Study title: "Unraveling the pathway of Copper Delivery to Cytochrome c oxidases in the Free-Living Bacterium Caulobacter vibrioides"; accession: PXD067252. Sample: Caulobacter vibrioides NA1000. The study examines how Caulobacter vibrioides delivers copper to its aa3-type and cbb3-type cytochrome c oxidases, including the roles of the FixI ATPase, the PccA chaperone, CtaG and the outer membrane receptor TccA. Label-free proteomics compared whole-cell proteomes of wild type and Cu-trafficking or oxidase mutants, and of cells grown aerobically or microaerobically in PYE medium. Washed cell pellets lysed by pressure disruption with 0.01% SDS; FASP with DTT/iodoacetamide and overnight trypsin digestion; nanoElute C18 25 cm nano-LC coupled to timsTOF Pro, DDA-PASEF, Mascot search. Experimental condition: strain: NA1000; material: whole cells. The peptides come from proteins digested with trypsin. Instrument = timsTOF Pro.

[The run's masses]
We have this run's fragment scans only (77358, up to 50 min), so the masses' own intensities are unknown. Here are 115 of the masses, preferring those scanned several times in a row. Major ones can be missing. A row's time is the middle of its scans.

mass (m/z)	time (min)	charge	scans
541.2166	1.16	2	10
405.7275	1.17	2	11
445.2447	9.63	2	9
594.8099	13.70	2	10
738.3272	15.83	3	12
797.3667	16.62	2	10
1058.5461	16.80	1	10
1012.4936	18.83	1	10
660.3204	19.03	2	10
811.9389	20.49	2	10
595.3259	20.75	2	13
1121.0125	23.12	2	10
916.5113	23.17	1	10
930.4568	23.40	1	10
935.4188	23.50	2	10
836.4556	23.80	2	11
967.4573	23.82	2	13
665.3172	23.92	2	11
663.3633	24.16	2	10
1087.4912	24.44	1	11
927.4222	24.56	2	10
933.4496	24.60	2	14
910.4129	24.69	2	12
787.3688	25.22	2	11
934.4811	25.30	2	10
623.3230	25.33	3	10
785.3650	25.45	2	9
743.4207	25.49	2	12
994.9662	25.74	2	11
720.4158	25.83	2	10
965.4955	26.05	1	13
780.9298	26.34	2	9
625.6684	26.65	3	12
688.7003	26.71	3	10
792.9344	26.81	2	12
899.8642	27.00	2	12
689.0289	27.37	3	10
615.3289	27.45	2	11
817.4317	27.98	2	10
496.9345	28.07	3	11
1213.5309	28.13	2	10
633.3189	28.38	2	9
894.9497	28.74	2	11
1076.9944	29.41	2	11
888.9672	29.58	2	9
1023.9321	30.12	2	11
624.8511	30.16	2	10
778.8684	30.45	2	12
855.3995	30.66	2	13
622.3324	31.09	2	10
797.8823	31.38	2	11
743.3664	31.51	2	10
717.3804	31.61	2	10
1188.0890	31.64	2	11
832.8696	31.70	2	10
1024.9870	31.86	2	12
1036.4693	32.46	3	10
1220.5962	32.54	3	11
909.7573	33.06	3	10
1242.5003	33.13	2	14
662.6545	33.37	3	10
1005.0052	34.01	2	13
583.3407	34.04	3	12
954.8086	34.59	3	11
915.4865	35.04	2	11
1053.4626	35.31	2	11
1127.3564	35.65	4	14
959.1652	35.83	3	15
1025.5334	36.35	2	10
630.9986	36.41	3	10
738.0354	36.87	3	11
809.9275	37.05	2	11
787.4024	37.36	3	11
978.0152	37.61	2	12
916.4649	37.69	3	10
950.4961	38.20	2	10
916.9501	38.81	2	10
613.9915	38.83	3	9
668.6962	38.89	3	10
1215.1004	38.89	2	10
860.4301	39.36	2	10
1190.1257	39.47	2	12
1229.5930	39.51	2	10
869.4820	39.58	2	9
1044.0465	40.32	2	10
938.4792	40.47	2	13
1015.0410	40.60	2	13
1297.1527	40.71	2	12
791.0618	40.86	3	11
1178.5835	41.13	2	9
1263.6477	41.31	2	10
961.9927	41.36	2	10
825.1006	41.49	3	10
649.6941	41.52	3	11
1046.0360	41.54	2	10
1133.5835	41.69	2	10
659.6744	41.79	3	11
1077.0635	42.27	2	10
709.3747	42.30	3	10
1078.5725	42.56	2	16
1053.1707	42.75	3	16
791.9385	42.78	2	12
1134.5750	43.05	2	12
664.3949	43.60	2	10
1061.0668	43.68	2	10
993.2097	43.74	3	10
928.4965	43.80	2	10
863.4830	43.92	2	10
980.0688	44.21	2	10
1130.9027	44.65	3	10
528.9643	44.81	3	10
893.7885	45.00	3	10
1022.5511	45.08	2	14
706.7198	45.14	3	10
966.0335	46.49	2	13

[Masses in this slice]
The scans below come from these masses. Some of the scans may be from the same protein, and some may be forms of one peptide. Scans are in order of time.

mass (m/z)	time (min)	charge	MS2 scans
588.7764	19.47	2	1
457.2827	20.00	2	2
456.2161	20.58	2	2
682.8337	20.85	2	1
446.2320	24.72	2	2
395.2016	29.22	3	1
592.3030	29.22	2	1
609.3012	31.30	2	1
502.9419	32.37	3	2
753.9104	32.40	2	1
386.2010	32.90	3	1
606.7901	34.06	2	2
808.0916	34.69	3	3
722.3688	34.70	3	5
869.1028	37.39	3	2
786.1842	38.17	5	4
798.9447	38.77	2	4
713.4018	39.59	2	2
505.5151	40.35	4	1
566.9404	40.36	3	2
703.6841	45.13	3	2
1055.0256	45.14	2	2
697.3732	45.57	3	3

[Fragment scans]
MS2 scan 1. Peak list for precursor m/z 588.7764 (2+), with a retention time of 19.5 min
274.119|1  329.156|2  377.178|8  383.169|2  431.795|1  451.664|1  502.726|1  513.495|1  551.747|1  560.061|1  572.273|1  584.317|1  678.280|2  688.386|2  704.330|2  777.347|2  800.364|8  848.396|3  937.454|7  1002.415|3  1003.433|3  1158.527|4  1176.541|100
Fragment annotation:
329.156 b3
377.178 y3
383.169 b4-NH3
551.747 y9-NH3²⁺
678.280 y5
777.347 y6
800.364 b7
848.396 y7
1002.415 b9
Possible identities:
1) GRDAVWDSDR [firm]
From: Adenylosuccinate lyase (CCNA_02572, A0A0H3CCG5)

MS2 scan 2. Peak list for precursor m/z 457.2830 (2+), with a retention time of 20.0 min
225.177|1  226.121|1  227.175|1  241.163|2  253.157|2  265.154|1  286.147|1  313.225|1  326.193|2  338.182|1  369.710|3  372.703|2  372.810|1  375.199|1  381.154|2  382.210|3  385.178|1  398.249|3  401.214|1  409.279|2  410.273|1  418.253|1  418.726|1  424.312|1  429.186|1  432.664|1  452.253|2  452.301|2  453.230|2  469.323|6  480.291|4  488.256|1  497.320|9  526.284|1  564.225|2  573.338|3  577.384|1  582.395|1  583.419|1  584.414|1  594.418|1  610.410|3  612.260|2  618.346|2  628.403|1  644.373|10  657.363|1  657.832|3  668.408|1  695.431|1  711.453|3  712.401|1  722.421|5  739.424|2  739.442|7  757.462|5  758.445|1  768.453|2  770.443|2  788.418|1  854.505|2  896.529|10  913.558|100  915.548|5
Fragment annotation:
286.147 y2-H2O
398.249 b4
469.323 a5
480.291 b5-NH3
497.320 b5
573.338 y5
610.410 b6
644.373 y6
711.453 a7
722.421 b7-NH3
739.442 b7
757.462 y7
913.558 precursor
Possible identities:
1) RLAGVIER [firm]
From: Adenylosuccinate lyase (CCNA_02572, A0A0H3CCG5)

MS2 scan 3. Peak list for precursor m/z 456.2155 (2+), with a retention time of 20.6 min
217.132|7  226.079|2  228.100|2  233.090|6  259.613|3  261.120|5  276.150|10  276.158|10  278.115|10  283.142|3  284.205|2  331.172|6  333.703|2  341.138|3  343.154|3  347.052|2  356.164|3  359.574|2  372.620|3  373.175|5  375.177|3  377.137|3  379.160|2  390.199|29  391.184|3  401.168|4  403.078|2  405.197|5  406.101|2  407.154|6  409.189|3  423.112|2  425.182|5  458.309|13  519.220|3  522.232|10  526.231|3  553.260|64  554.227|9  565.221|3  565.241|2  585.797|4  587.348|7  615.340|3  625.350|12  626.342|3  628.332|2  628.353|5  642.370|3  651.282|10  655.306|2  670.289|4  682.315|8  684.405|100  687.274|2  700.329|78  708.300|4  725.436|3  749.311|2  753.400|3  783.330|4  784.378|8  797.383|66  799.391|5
Fragment annotation:
276.158 y2
278.115 internal YN
373.175 y3-NH3
390.199 y3
407.154 internal YNE
425.182 internal FYN
522.232 b5
553.260 y4
554.227 internal FYNE
682.315 y5-H2O
700.329 y5
797.383 y6
Possible identities:
1) GGPFYNEK [firm]
From: Cytochrome c1 (CCNA_00507, A0A0H3C704)

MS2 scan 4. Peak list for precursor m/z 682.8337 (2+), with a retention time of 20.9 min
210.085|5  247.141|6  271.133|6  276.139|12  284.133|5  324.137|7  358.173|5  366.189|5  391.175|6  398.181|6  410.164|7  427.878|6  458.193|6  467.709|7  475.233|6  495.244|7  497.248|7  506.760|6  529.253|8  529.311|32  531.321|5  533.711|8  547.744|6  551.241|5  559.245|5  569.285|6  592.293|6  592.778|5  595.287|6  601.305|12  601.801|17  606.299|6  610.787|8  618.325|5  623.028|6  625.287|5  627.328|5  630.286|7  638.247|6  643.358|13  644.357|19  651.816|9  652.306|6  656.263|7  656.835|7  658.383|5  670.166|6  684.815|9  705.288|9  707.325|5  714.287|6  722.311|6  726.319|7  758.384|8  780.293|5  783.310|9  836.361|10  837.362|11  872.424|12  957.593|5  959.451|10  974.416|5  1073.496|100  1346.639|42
Fragment annotation:
398.181 internal NPW
410.164 b7-NH3²⁺
458.193 b8-H2O²⁺
475.233 b4-H2O
497.248 internal NPWV
529.311 y4
551.241 b9-H2O²⁺
592.293 y10-H2O²⁺
592.778 y10-NH3²⁺
601.305 y10²⁺
601.801 y10²⁺ iso1
643.358 y5
705.288 b6-NH3
722.311 b6
758.384 y6
836.361 b7
837.362 b7 iso1
872.424 y7
959.451 y8
1073.496 y9
Possible identities:
1) YKNSNDNPWVK [firm]
From: Cytochrome c1 (CCNA_00507, A0A0H3C704)

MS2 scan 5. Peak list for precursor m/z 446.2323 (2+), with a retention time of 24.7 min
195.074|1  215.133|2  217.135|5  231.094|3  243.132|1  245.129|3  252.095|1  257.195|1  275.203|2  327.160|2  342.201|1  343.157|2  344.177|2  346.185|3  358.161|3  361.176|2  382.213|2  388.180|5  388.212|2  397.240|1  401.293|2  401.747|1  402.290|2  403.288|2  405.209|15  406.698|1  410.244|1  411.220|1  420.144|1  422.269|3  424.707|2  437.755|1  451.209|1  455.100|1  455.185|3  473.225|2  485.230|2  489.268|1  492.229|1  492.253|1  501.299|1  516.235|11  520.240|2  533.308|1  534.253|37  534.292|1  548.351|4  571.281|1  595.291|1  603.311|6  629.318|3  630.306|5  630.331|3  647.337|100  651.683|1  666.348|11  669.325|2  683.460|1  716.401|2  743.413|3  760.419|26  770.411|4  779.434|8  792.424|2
Fragment annotation:
217.135 a2
243.132 internal LE
245.129 b2
388.180 y3-NH3
405.209 y3
473.225 internal LETE
516.235 y4-H2O
534.253 y4
629.318 y5-H2O
630.306 y5-NH3
647.337 y5
760.419 y6
Possible identities:
1) MILETER [firm]
From: Acetyltransferase, GNAT family (CCNA_01789, A0A0H3C8U3)

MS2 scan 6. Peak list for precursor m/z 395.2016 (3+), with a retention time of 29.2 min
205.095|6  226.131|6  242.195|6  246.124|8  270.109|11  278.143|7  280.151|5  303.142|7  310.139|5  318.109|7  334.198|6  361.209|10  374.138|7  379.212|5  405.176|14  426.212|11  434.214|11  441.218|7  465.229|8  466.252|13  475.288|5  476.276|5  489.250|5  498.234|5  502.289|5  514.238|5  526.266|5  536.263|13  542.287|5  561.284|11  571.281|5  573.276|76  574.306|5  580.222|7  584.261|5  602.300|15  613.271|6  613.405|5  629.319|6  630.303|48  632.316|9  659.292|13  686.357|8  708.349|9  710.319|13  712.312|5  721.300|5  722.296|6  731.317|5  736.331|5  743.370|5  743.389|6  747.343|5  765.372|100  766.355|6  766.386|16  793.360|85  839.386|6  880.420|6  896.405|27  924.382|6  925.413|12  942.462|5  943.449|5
Fragment annotation:
441.218 y3
498.234 y4
613.271 y5
686.357 b6
710.319 y6
743.389 b7
Possible identities:
1) LGFRPDGYMK [good]
From: Acetyltransferase, GNAT family (CCNA_01789, A0A0H3C8U3)

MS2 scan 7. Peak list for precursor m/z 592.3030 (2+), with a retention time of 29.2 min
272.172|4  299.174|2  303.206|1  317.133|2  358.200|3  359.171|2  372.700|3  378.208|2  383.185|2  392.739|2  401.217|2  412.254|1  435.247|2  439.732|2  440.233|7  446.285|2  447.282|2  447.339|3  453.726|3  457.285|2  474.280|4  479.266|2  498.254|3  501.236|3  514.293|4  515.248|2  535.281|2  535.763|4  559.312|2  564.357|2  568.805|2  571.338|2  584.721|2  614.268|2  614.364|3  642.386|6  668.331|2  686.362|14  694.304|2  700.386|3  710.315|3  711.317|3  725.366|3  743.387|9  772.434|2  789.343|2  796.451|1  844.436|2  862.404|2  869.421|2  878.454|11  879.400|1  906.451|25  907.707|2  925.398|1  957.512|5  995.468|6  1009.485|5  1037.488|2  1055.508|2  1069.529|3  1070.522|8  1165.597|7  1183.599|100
The same neutral mass as scan 6, at another charge and at about the same time. The peaks in common include that scan's b6, b7 and y6.
Fragment annotation:
453.726 b8²⁺
474.280 b4
535.763 y9²⁺
571.338 b5
686.362 b6
710.315 y6
725.366 b7-H2O
743.387 b7
878.454 a8
906.451 b8
995.468 y8-H2O
1037.488 b9
1070.522 y9
1183.599 precursor
Possible identities:
1) LGFRPDGYMK [firm]
From: Acetyltransferase, GNAT family (CCNA_01789, A0A0H3C8U3)

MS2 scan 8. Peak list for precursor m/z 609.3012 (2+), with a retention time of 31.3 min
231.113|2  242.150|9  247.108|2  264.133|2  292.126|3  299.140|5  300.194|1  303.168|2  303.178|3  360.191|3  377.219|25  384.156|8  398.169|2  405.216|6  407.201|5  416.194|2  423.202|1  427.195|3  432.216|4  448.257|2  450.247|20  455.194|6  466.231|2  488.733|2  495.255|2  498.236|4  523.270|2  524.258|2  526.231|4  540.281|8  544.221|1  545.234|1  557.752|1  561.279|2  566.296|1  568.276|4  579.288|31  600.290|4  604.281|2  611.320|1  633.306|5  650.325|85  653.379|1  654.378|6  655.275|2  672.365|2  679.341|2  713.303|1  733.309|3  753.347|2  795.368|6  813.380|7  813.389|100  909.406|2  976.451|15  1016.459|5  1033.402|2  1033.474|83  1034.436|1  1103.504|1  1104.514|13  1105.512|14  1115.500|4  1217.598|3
Fragment annotation:
242.150 b3
303.178 y2
377.219 a4
384.156 internal GYY
398.169 internal YYA
405.216 b4
407.201 y6²⁺
450.247 y3
455.194 internal AGYY
488.733 y7²⁺
540.281 a5
561.279 y4-H2O
568.276 b5
579.288 y4
600.290 precursor-H2O²⁺
633.306 y5-NH3
650.325 y5
813.389 y6
976.451 y7
1016.459 y8-NH3
1033.474 y8
1104.514 y9
1105.512 y9 iso1
1217.598 precursor
Possible identities:
1) LAGYYAEFQR [firm]
From: Adenylosuccinate lyase (CCNA_02572, A0A0H3CCG5)

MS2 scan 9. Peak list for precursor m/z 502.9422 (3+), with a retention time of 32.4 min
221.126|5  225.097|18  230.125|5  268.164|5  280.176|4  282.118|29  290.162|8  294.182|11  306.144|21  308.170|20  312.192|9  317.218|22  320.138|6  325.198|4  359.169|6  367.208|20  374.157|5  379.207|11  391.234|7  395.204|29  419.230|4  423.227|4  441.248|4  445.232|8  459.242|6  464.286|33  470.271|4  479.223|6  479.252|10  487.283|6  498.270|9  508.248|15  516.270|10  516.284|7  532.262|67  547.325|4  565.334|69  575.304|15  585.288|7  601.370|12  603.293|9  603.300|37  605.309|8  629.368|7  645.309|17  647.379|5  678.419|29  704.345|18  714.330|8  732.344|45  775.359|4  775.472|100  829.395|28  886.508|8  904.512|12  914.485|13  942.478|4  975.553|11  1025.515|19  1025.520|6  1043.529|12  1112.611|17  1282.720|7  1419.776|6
Fragment annotation:
225.097 b2
282.118 b3
294.182 internal PIT-H2O
306.144 internal TFG
308.170 internal HGI
312.192 internal PIT
317.218 y3
367.208 a4
379.207 internal GIHA
395.204 b4
419.230 internal ITFG
445.232 internal HGIH
464.286 y4
516.284 internal PITFG
532.262 b5
547.325 y5-H2O
565.334 y5
575.304 a6
585.288 b6-H2O
603.300 b6
629.368 internal PITFGL
678.419 y6
704.345 a7
714.330 b7-H2O
732.344 b7
775.472 y7
829.395 b8
886.508 y8-H2O
904.512 y8
914.485 a9
942.478 b9
975.553 y9
1025.515 b10-H2O
1043.529 b10
1112.611 y10
1282.720 y12
1419.776 y13
Possible identities:
1) SHGIHAEPITFGLK [firm]
From: Adenylosuccinate lyase (CCNA_02572, A0A0H3CCG5)

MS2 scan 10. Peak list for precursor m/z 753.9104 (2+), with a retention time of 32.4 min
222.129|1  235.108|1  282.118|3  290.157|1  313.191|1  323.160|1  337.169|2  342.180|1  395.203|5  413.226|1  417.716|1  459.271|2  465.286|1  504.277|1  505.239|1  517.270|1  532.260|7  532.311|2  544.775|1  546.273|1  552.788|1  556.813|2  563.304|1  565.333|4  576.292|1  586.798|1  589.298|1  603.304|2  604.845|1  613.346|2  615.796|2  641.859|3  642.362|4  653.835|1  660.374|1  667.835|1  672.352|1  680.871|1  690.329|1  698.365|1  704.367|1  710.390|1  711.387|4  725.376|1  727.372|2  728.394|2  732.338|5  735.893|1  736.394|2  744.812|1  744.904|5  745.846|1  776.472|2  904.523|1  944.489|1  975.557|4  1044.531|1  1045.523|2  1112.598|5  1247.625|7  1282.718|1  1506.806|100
Same neutral mass as scan 9, at another charge and at about the same time. The peaks in common include scan 9's b5, b6, b7, y5, y8, y9, y10 and y12.
Fragment annotation:
282.118 b3
395.203 b4
532.260 b5
556.813 y10²⁺
565.333 y5
586.798 b11-H2O²⁺
603.304 b6
604.845 y11-NH3²⁺
613.346 y11²⁺
641.859 y12²⁺
642.362 y12²⁺ iso1
710.390 y13²⁺
732.338 b7
744.904 precursor-H2O²⁺
904.523 y8
975.557 y9
1112.598 y10
1247.625 b12
1282.718 y12
1506.806 precursor
Possible identities:
1) SHGIHAEPITFGLK [firm]
From: Adenylosuccinate lyase (CCNA_02572, A0A0H3CCG5)

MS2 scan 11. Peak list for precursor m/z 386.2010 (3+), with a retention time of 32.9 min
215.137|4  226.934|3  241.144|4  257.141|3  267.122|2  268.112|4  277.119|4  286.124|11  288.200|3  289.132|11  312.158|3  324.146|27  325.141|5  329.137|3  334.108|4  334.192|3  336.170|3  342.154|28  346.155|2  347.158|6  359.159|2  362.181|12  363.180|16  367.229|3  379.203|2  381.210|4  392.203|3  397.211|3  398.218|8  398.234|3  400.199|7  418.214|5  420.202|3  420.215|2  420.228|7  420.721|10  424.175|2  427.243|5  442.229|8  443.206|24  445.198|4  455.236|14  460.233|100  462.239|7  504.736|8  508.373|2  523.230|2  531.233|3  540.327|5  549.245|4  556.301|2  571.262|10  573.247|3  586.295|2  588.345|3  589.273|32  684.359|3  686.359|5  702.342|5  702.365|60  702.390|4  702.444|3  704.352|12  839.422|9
Fragment annotation:
286.124 internal PGM
289.132 y2-NH3
342.154 internal GFH
346.155 y3-NH3
363.180 y3
398.218 internal FHL
420.215 y7²⁺
427.243 a4
443.206 y4-NH3
455.236 b4
460.233 y4
571.262 y5-H2O
589.273 y5
684.359 y6-H2O
702.365 y6
839.422 y7
Possible identities:
1) LGFHLEPGMR [firm]
From: Probable nicotinate-nucleotide adenylyltransferase (nadD, A0A0H3CBV3)

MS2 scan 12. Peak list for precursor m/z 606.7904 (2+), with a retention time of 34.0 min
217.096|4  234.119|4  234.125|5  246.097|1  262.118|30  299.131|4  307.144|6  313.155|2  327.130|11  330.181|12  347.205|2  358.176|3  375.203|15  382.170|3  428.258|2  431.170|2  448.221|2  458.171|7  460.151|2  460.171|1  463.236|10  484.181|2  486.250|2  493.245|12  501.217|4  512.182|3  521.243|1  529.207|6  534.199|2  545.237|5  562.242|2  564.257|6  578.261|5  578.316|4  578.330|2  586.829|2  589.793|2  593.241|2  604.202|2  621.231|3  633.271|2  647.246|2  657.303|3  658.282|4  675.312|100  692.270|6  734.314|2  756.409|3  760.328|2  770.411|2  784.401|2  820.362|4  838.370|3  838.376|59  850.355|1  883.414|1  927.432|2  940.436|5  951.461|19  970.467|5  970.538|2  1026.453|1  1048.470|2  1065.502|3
Fragment annotation:
234.125 a2
262.118 b2
327.130 internal PDN
347.205 a3
358.176 b3-NH3
375.203 b3
458.171 internal PDNM
463.236 y4
521.243 b4-NH3
529.207 internal PDNMA
578.261 y5
657.303 y6-H2O
658.282 y6-NH3
675.312 y6
820.362 y7-H2O
838.376 y7
951.461 y8
1065.502 y9
Possible identities:
1) FNIYPDNMAK [firm]
From: Adenylosuccinate lyase (CCNA_02572, A0A0H3CCG5)

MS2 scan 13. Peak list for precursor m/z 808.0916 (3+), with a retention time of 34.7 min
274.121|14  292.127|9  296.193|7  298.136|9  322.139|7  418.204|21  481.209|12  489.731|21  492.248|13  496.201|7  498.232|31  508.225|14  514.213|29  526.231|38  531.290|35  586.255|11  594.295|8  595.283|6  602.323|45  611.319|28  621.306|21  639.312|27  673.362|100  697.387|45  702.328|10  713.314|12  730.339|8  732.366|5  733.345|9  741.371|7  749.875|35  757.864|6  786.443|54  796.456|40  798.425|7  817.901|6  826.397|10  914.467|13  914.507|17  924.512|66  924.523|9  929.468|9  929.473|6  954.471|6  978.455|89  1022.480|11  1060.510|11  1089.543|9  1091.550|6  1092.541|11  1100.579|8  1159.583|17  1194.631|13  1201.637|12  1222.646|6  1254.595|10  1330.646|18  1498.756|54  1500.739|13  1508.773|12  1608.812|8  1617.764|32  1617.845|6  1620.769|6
Fragment annotation:
418.204 y3
514.213 internal PAETD
531.290 y4
602.323 y5
611.319 b12²⁺
673.362 y6
697.387 b7
741.371 y14-NH3²⁺
749.875 y14²⁺
786.443 y7
796.456 b8
914.507 y8
924.512 b9
1100.579 y10
1201.637 y11
1330.646 y12
1498.756 y14
1508.773 b15
1608.812 y15-H2O
Possible identities:
1) DTGKPVVVQPAETDAQIAALNER [firm]
From: Cell division coordinator CpoB (ybgF, A0A0H3CBB8)
Probable co-eluting peptide: FGSAYIPM(+15.99)DETLTR/2 at m/z 808.89, with b3 292.127, b5 526.231, b6 639.312, y8 978.455, y10 1254.595

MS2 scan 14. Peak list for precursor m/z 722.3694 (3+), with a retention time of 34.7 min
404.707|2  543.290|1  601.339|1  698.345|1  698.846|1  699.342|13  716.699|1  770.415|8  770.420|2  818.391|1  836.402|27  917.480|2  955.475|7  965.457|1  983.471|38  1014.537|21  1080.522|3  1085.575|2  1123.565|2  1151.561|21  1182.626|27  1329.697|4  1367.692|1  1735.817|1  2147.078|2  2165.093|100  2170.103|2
Fragment annotation:
543.290 y10²⁺
698.345 b13²⁺
698.846 b13²⁺ iso1
699.342 b7
716.699 precursor-NH3³⁺
770.415 y7
818.391 b8-H2O
836.402 b8
917.480 y8
955.475 a9
965.457 b9-H2O
983.471 b9
1014.537 y9
1080.522 b10
1085.575 y10
1123.565 a11
1151.561 b11
1182.626 y11
1329.697 y12
1735.817 b16
2165.093 precursor
Possible identities:
1) RPATSADHFPAPFPNEIAAR [good]
From: Cytochrome c1 (CCNA_00507, A0A0H3C704)

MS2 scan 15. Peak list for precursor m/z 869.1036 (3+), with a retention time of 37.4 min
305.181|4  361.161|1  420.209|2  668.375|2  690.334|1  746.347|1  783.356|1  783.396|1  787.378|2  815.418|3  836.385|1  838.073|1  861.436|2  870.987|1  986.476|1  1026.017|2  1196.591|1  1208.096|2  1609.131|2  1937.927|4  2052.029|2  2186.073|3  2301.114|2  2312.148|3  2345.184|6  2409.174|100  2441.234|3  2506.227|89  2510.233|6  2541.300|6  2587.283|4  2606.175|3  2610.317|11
Fragment annotation:
305.181 y3
420.209 y4
668.375 b7
783.356 y7
1026.017 y19²⁺
1196.591 y23-NH3²⁺
1937.927 y18
2186.073 b21
2301.114 b22
2312.148 y22
2345.184 y23-CH4SO
2409.174 y23
2506.227 y24
Possible identities:
1) VPPGGFIAM(+15.99)AQPLKDGQVTFDDGTK [good]
From: Cytochrome c1 (CCNA_00507, A0A0H3C704)

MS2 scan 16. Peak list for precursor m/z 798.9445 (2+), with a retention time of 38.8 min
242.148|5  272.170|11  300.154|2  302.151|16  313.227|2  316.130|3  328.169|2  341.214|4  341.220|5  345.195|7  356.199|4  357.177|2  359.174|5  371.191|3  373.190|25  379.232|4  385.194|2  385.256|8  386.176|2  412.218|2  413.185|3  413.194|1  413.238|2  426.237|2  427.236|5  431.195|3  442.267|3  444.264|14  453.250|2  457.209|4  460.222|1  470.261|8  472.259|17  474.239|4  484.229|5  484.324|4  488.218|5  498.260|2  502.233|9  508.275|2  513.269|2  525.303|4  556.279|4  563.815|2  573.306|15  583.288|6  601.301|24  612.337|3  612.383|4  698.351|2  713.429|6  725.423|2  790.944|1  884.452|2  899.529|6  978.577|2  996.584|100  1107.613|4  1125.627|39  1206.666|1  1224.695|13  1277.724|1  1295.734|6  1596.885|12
Fragment annotation:
242.148 internal GLA
272.170 y2
300.154 internal AVE
302.151 b3
341.220 internal QVI
345.195 a4
373.190 b4
385.256 y3
413.238 internal LAVE
442.267 internal TQVI
444.264 a5
472.259 b5
484.324 y4
513.269 internal PVSTQ
573.306 a6
583.288 b6-H2O
601.301 b6
612.337 internal PVSTQV
612.383 y5
698.351 b7
713.429 y6
884.452 b9
899.529 y8
978.577 y9-H2O
996.584 y9
1107.613 y10-H2O
1125.627 y10
1224.695 y11
1277.724 y12-H2O
1295.734 y12
1596.885 precursor
Possible identities:
1) MGLAVEPVSTQVIPR [firm]
From: Adenylosuccinate lyase (CCNA_02572, A0A0H3CCG5)

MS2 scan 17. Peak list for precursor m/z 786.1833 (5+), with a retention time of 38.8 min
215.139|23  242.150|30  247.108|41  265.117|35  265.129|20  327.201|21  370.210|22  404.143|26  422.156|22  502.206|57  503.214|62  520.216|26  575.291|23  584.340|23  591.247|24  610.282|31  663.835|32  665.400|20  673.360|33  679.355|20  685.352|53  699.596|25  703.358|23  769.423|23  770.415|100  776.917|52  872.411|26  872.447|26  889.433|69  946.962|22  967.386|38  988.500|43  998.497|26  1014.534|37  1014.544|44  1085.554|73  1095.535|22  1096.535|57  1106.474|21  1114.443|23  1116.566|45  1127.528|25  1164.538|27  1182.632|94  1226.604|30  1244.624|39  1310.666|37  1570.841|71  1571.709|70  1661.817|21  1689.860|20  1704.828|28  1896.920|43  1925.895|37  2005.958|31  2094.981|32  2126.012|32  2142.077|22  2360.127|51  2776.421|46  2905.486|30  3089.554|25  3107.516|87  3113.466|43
Against scan 14, the neutral mass is about 1761.79 Da heavier. The peaks in common include scan 14's y7, y9 and y11.
Fragment annotation:
265.117 a2
404.143 b3-H2O
422.156 b3
503.214 b4-H2O
673.360 y6
770.415 y7
1014.534 y9
1164.538 b22-H2O²⁺
1182.632 y11
2776.421 y26
2905.486 y27
3107.516 y29
Possible identities:
1) EYEVADIDSETGDPIKRPATSADHFPAPFPNEIAAR [good]
From: Cytochrome c1 (CCNA_00507, A0A0H3C704)
Probable co-eluting peptide: TIIQQVNAELTGER/2 at m/z 786.42, with b2 215.139, b5 584.340, y8 889.433, y9 988.500, y10 1116.566, y11 1244.624

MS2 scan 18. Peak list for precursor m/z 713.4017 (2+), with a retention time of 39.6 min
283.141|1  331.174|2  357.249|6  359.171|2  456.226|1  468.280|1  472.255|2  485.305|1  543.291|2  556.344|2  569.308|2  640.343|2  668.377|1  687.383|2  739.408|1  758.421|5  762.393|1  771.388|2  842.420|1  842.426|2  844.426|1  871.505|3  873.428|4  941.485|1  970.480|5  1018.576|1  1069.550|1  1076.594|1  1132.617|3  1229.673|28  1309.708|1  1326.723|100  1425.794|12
Relative to scan 15, this peptide measures about 1179.50 Da lighter. Shared peaks include that scan's b7. Moved by the same mass: that scan's y18 to 758.421 (y7 here), y23 to 1229.673 (y12 here), y24 to 1326.723 (y13 here).
Fragment annotation:
357.249 y3
359.171 internal PGGF
456.226 internal PPGGF
468.280 y4-NH3
472.255 internal PGGFI
485.305 y4
543.291 internal PGGFIA
556.344 y5
569.308 internal PPGGFI
668.377 b7
687.383 y6
739.408 b8
758.421 y7
871.505 y8
941.485 b10
1018.576 y9
1069.550 b11
1132.617 y11
1229.673 y12
1309.708 y13-NH3
1326.723 y13
1425.794 precursor
Possible identities:
1) VPPGGFIAMAQPLK [firm]
From: Cytochrome c1 (CCNA_00507, A0A0H3C704)

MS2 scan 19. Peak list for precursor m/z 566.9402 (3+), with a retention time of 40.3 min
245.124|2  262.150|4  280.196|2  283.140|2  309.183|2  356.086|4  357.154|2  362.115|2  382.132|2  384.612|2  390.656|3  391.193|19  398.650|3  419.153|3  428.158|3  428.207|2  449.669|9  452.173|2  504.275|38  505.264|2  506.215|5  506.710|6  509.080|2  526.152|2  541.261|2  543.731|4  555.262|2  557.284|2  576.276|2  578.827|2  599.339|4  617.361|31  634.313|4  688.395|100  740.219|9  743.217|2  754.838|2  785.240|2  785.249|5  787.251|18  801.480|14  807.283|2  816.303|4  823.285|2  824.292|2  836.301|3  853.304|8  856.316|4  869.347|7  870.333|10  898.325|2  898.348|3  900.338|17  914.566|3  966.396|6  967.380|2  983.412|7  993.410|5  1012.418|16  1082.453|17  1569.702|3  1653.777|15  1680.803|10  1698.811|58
Fragment annotation: no ion series assigned
Possible identities: unidentified

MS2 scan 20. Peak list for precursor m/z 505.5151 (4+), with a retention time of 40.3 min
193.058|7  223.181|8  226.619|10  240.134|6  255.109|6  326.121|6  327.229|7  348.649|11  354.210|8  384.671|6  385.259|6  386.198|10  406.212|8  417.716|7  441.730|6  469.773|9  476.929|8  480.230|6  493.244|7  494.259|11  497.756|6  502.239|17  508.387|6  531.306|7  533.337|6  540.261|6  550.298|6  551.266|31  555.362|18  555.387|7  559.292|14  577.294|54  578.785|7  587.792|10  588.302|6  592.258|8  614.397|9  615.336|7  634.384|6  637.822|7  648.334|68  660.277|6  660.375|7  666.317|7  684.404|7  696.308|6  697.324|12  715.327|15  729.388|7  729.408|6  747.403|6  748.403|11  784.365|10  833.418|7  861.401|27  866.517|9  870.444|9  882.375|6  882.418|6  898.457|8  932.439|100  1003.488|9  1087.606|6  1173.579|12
Fragment annotation:
255.109 b2-NH3
386.198 y3-NH3
480.230 b4
493.244 b9-H2O²⁺
502.239 b9²⁺
551.266 b5
559.292 y5-H2O
577.294 y5
578.785 b11-NH3²⁺
648.334 y6
696.308 b6-H2O
729.388 y7-H2O
747.403 y7
861.401 b7
932.439 b8
1003.488 b9
1087.606 y11
1173.579 b11
Possible identities:
1) DRHAAYFAALGVVASSVER [firm]
From: Adenylosuccinate lyase (CCNA_02572, A0A0H3CCG5)

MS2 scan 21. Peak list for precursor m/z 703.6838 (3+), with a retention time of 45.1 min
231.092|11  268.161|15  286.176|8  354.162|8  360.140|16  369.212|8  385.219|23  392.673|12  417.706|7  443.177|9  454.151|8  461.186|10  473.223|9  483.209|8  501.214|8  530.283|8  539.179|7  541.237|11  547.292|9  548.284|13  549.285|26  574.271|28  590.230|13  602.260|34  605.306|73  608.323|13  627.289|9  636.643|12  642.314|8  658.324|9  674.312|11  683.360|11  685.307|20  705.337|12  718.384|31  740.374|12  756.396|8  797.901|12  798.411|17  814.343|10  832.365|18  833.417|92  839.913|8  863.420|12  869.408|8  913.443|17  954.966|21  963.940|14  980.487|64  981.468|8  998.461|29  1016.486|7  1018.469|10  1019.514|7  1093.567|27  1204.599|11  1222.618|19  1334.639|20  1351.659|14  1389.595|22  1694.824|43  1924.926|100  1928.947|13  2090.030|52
Fragment annotation:
268.161 b3-H2O
286.176 b3
360.140 internal ETE
385.219 y3
461.186 internal TETE
473.223 internal ETEL
547.292 y9²⁺
548.284 y4
605.306 y5
627.289 b6-H2O
642.314 y16³⁺
718.384 y6
740.374 b7-H2O
833.417 y7
869.408 b8-H2O
980.487 y8
998.461 b9-H2O
1016.486 b9
1019.514 y17²⁺
1093.567 y9
1204.599 y10-H2O
1222.618 y10
1334.639 y11-NH3
1351.659 y11
1694.824 y14
1924.926 y16
Possible identities:
1) ALTETELEELFDLGYHTK [firm]
From: Adenylosuccinate lyase (CCNA_02572, A0A0H3CCG5)

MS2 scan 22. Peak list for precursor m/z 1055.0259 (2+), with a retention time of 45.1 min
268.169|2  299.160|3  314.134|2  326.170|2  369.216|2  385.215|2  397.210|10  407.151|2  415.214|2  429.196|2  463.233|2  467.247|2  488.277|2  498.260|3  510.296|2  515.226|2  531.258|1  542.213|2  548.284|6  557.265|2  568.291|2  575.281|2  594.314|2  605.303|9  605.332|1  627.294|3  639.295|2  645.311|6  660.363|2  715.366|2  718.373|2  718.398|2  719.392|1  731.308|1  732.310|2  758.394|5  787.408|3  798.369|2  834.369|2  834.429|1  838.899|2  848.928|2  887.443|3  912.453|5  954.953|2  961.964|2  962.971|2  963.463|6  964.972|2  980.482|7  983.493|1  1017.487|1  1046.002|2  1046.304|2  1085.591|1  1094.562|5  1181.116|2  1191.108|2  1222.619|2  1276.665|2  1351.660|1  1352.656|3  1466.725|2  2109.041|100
Same neutral mass as scan 21, in a different charge state and at about the same time. Shared peaks include scan 21's y3, y4, y5, y6, y8, y10 and y11.
Fragment annotation:
268.169 b3-H2O
385.215 y3
397.210 b4-H2O
415.214 b4
498.260 b5-H2O
531.258 y4-NH3
548.284 y4
605.303 y5
627.294 b6-H2O
645.311 b6
718.398 y6
758.394 b7
838.899 y14-H2O²⁺
887.443 b8
912.453 y15²⁺
962.971 y16²⁺
963.463 y8-NH3
980.482 y8
1046.002 precursor-H2O²⁺
1222.619 y10
1351.660 y11
2109.041 precursor
Possible identities:
1) ALTETELEELFDLGYHTK [firm]
From: Adenylosuccinate lyase (CCNA_02572, A0A0H3CCG5)

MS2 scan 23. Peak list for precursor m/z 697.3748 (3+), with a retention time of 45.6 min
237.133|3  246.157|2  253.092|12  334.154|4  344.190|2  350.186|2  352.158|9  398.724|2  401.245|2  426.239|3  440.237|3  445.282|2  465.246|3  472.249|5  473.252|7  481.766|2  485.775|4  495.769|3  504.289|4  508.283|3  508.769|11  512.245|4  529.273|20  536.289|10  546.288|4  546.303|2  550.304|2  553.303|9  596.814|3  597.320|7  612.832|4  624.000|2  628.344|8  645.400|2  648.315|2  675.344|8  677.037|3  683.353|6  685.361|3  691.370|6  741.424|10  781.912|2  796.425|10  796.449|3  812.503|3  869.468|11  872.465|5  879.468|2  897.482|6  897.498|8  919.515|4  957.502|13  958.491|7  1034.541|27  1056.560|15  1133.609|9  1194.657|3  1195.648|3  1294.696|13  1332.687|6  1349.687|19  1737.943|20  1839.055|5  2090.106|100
Fragment annotation:
237.133 internal HV
246.157 y2
253.092 b2
334.154 b3-H2O
352.158 b3
398.724 b7²⁺
440.237 b8-H2O²⁺
445.282 internal IAFL
465.246 b4
472.249 y4
508.769 b9-H2O²⁺
512.245 y5-NH3
529.273 y5
536.289 b5
597.320 y11²⁺
628.344 y6
675.344 b12²⁺
683.353 b6
691.370 precursor-H2O³⁺
741.424 y7
796.425 b7
879.468 b8-H2O
897.482 b8
919.515 y17²⁺
957.502 y9
958.491 b18²⁺
1034.541 b9
1056.560 y10
1133.609 b10
1294.696 y12
1349.687 b12
2090.106 precursor
Possible identities:
1) HDVIAFLTHVSEIVGPEAR [firm]
From: Adenylosuccinate lyase (CCNA_02572, A0A0H3CCG5)

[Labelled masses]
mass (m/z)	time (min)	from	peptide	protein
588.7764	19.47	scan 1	GRDAVWDSDR	Adenylosuccinate lyase (A0A0H3CCG5)
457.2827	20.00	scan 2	RLAGVIER	Adenylosuccinate lyase (A0A0H3CCG5)
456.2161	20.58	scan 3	GGPFYNEK	Cytochrome c1 (A0A0H3C704)
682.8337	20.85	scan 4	YKNSNDNPWVK	Cytochrome c1 (A0A0H3C704)
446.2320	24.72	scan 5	MILETER	Acetyltransferase, GNAT family (A0A0H3C8U3)
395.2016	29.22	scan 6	LGFRPDGYMK	Acetyltransferase, GNAT family (A0A0H3C8U3)
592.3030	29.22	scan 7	LGFRPDGYMK	Acetyltransferase, GNAT family (A0A0H3C8U3)
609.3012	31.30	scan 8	LAGYYAEFQR	Adenylosuccinate lyase (A0A0H3CCG5)
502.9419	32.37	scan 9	SHGIHAEPITFGLK	Adenylosuccinate lyase (A0A0H3CCG5)
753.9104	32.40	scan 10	SHGIHAEPITFGLK	Adenylosuccinate lyase (A0A0H3CCG5)
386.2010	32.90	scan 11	LGFHLEPGMR	nadD
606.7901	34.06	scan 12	FNIYPDNMAK	Adenylosuccinate lyase (A0A0H3CCG5)
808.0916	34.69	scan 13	DTGKPVVVQPAETDAQIAALNER	ybgF
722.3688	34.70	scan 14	RPATSADHFPAPFPNEIAAR	Cytochrome c1 (A0A0H3C704)
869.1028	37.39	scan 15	VPPGGFIAM(+15.99)AQPLKDGQVTFDDGTK	Cytochrome c1 (A0A0H3C704)
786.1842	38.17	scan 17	EYEVADIDSETGDPIKRPATSADHFPAPFPNEIAAR	Cytochrome c1 (A0A0H3C704)
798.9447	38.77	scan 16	MGLAVEPVSTQVIPR	Adenylosuccinate lyase (A0A0H3CCG5)
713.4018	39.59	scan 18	VPPGGFIAMAQPLK	Cytochrome c1 (A0A0H3C704)
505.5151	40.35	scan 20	DRHAAYFAALGVVASSVER	Adenylosuccinate lyase (A0A0H3CCG5)
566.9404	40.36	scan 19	unknown	-
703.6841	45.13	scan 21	ALTETELEELFDLGYHTK	Adenylosuccinate lyase (A0A0H3CCG5)
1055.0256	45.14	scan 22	ALTETELEELFDLGYHTK	Adenylosuccinate lyase (A0A0H3CCG5)
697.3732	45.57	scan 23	HDVIAFLTHVSEIVGPEAR	Adenylosuccinate lyase (A0A0H3CCG5)

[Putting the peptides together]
- Scans 1, 2, 8, 9, 10, 12, 16, 20, 21, 22 and 23: 9 peptides of Adenylosuccinate lyase (CCNA_02572, A0A0H3CCG5). These scans cover residues 52-61, 71-89, 143-166, 205-238, 329-346 and 405-422 of its 436 residues.
- Scans 3, 4, 14, 15, 17 and 18: 6 peptides of Cytochrome c1 (CCNA_00507, A0A0H3C704). These scans cover residues 77-95, 100-135 and 201-225 of its 281 residues.
- Scans 5, 6 and 7: 2 peptides of Acetyltransferase, GNAT family (CCNA_01789, A0A0H3C8U3). These scans cover residues 1-7 and 143-152 of its 171 residues.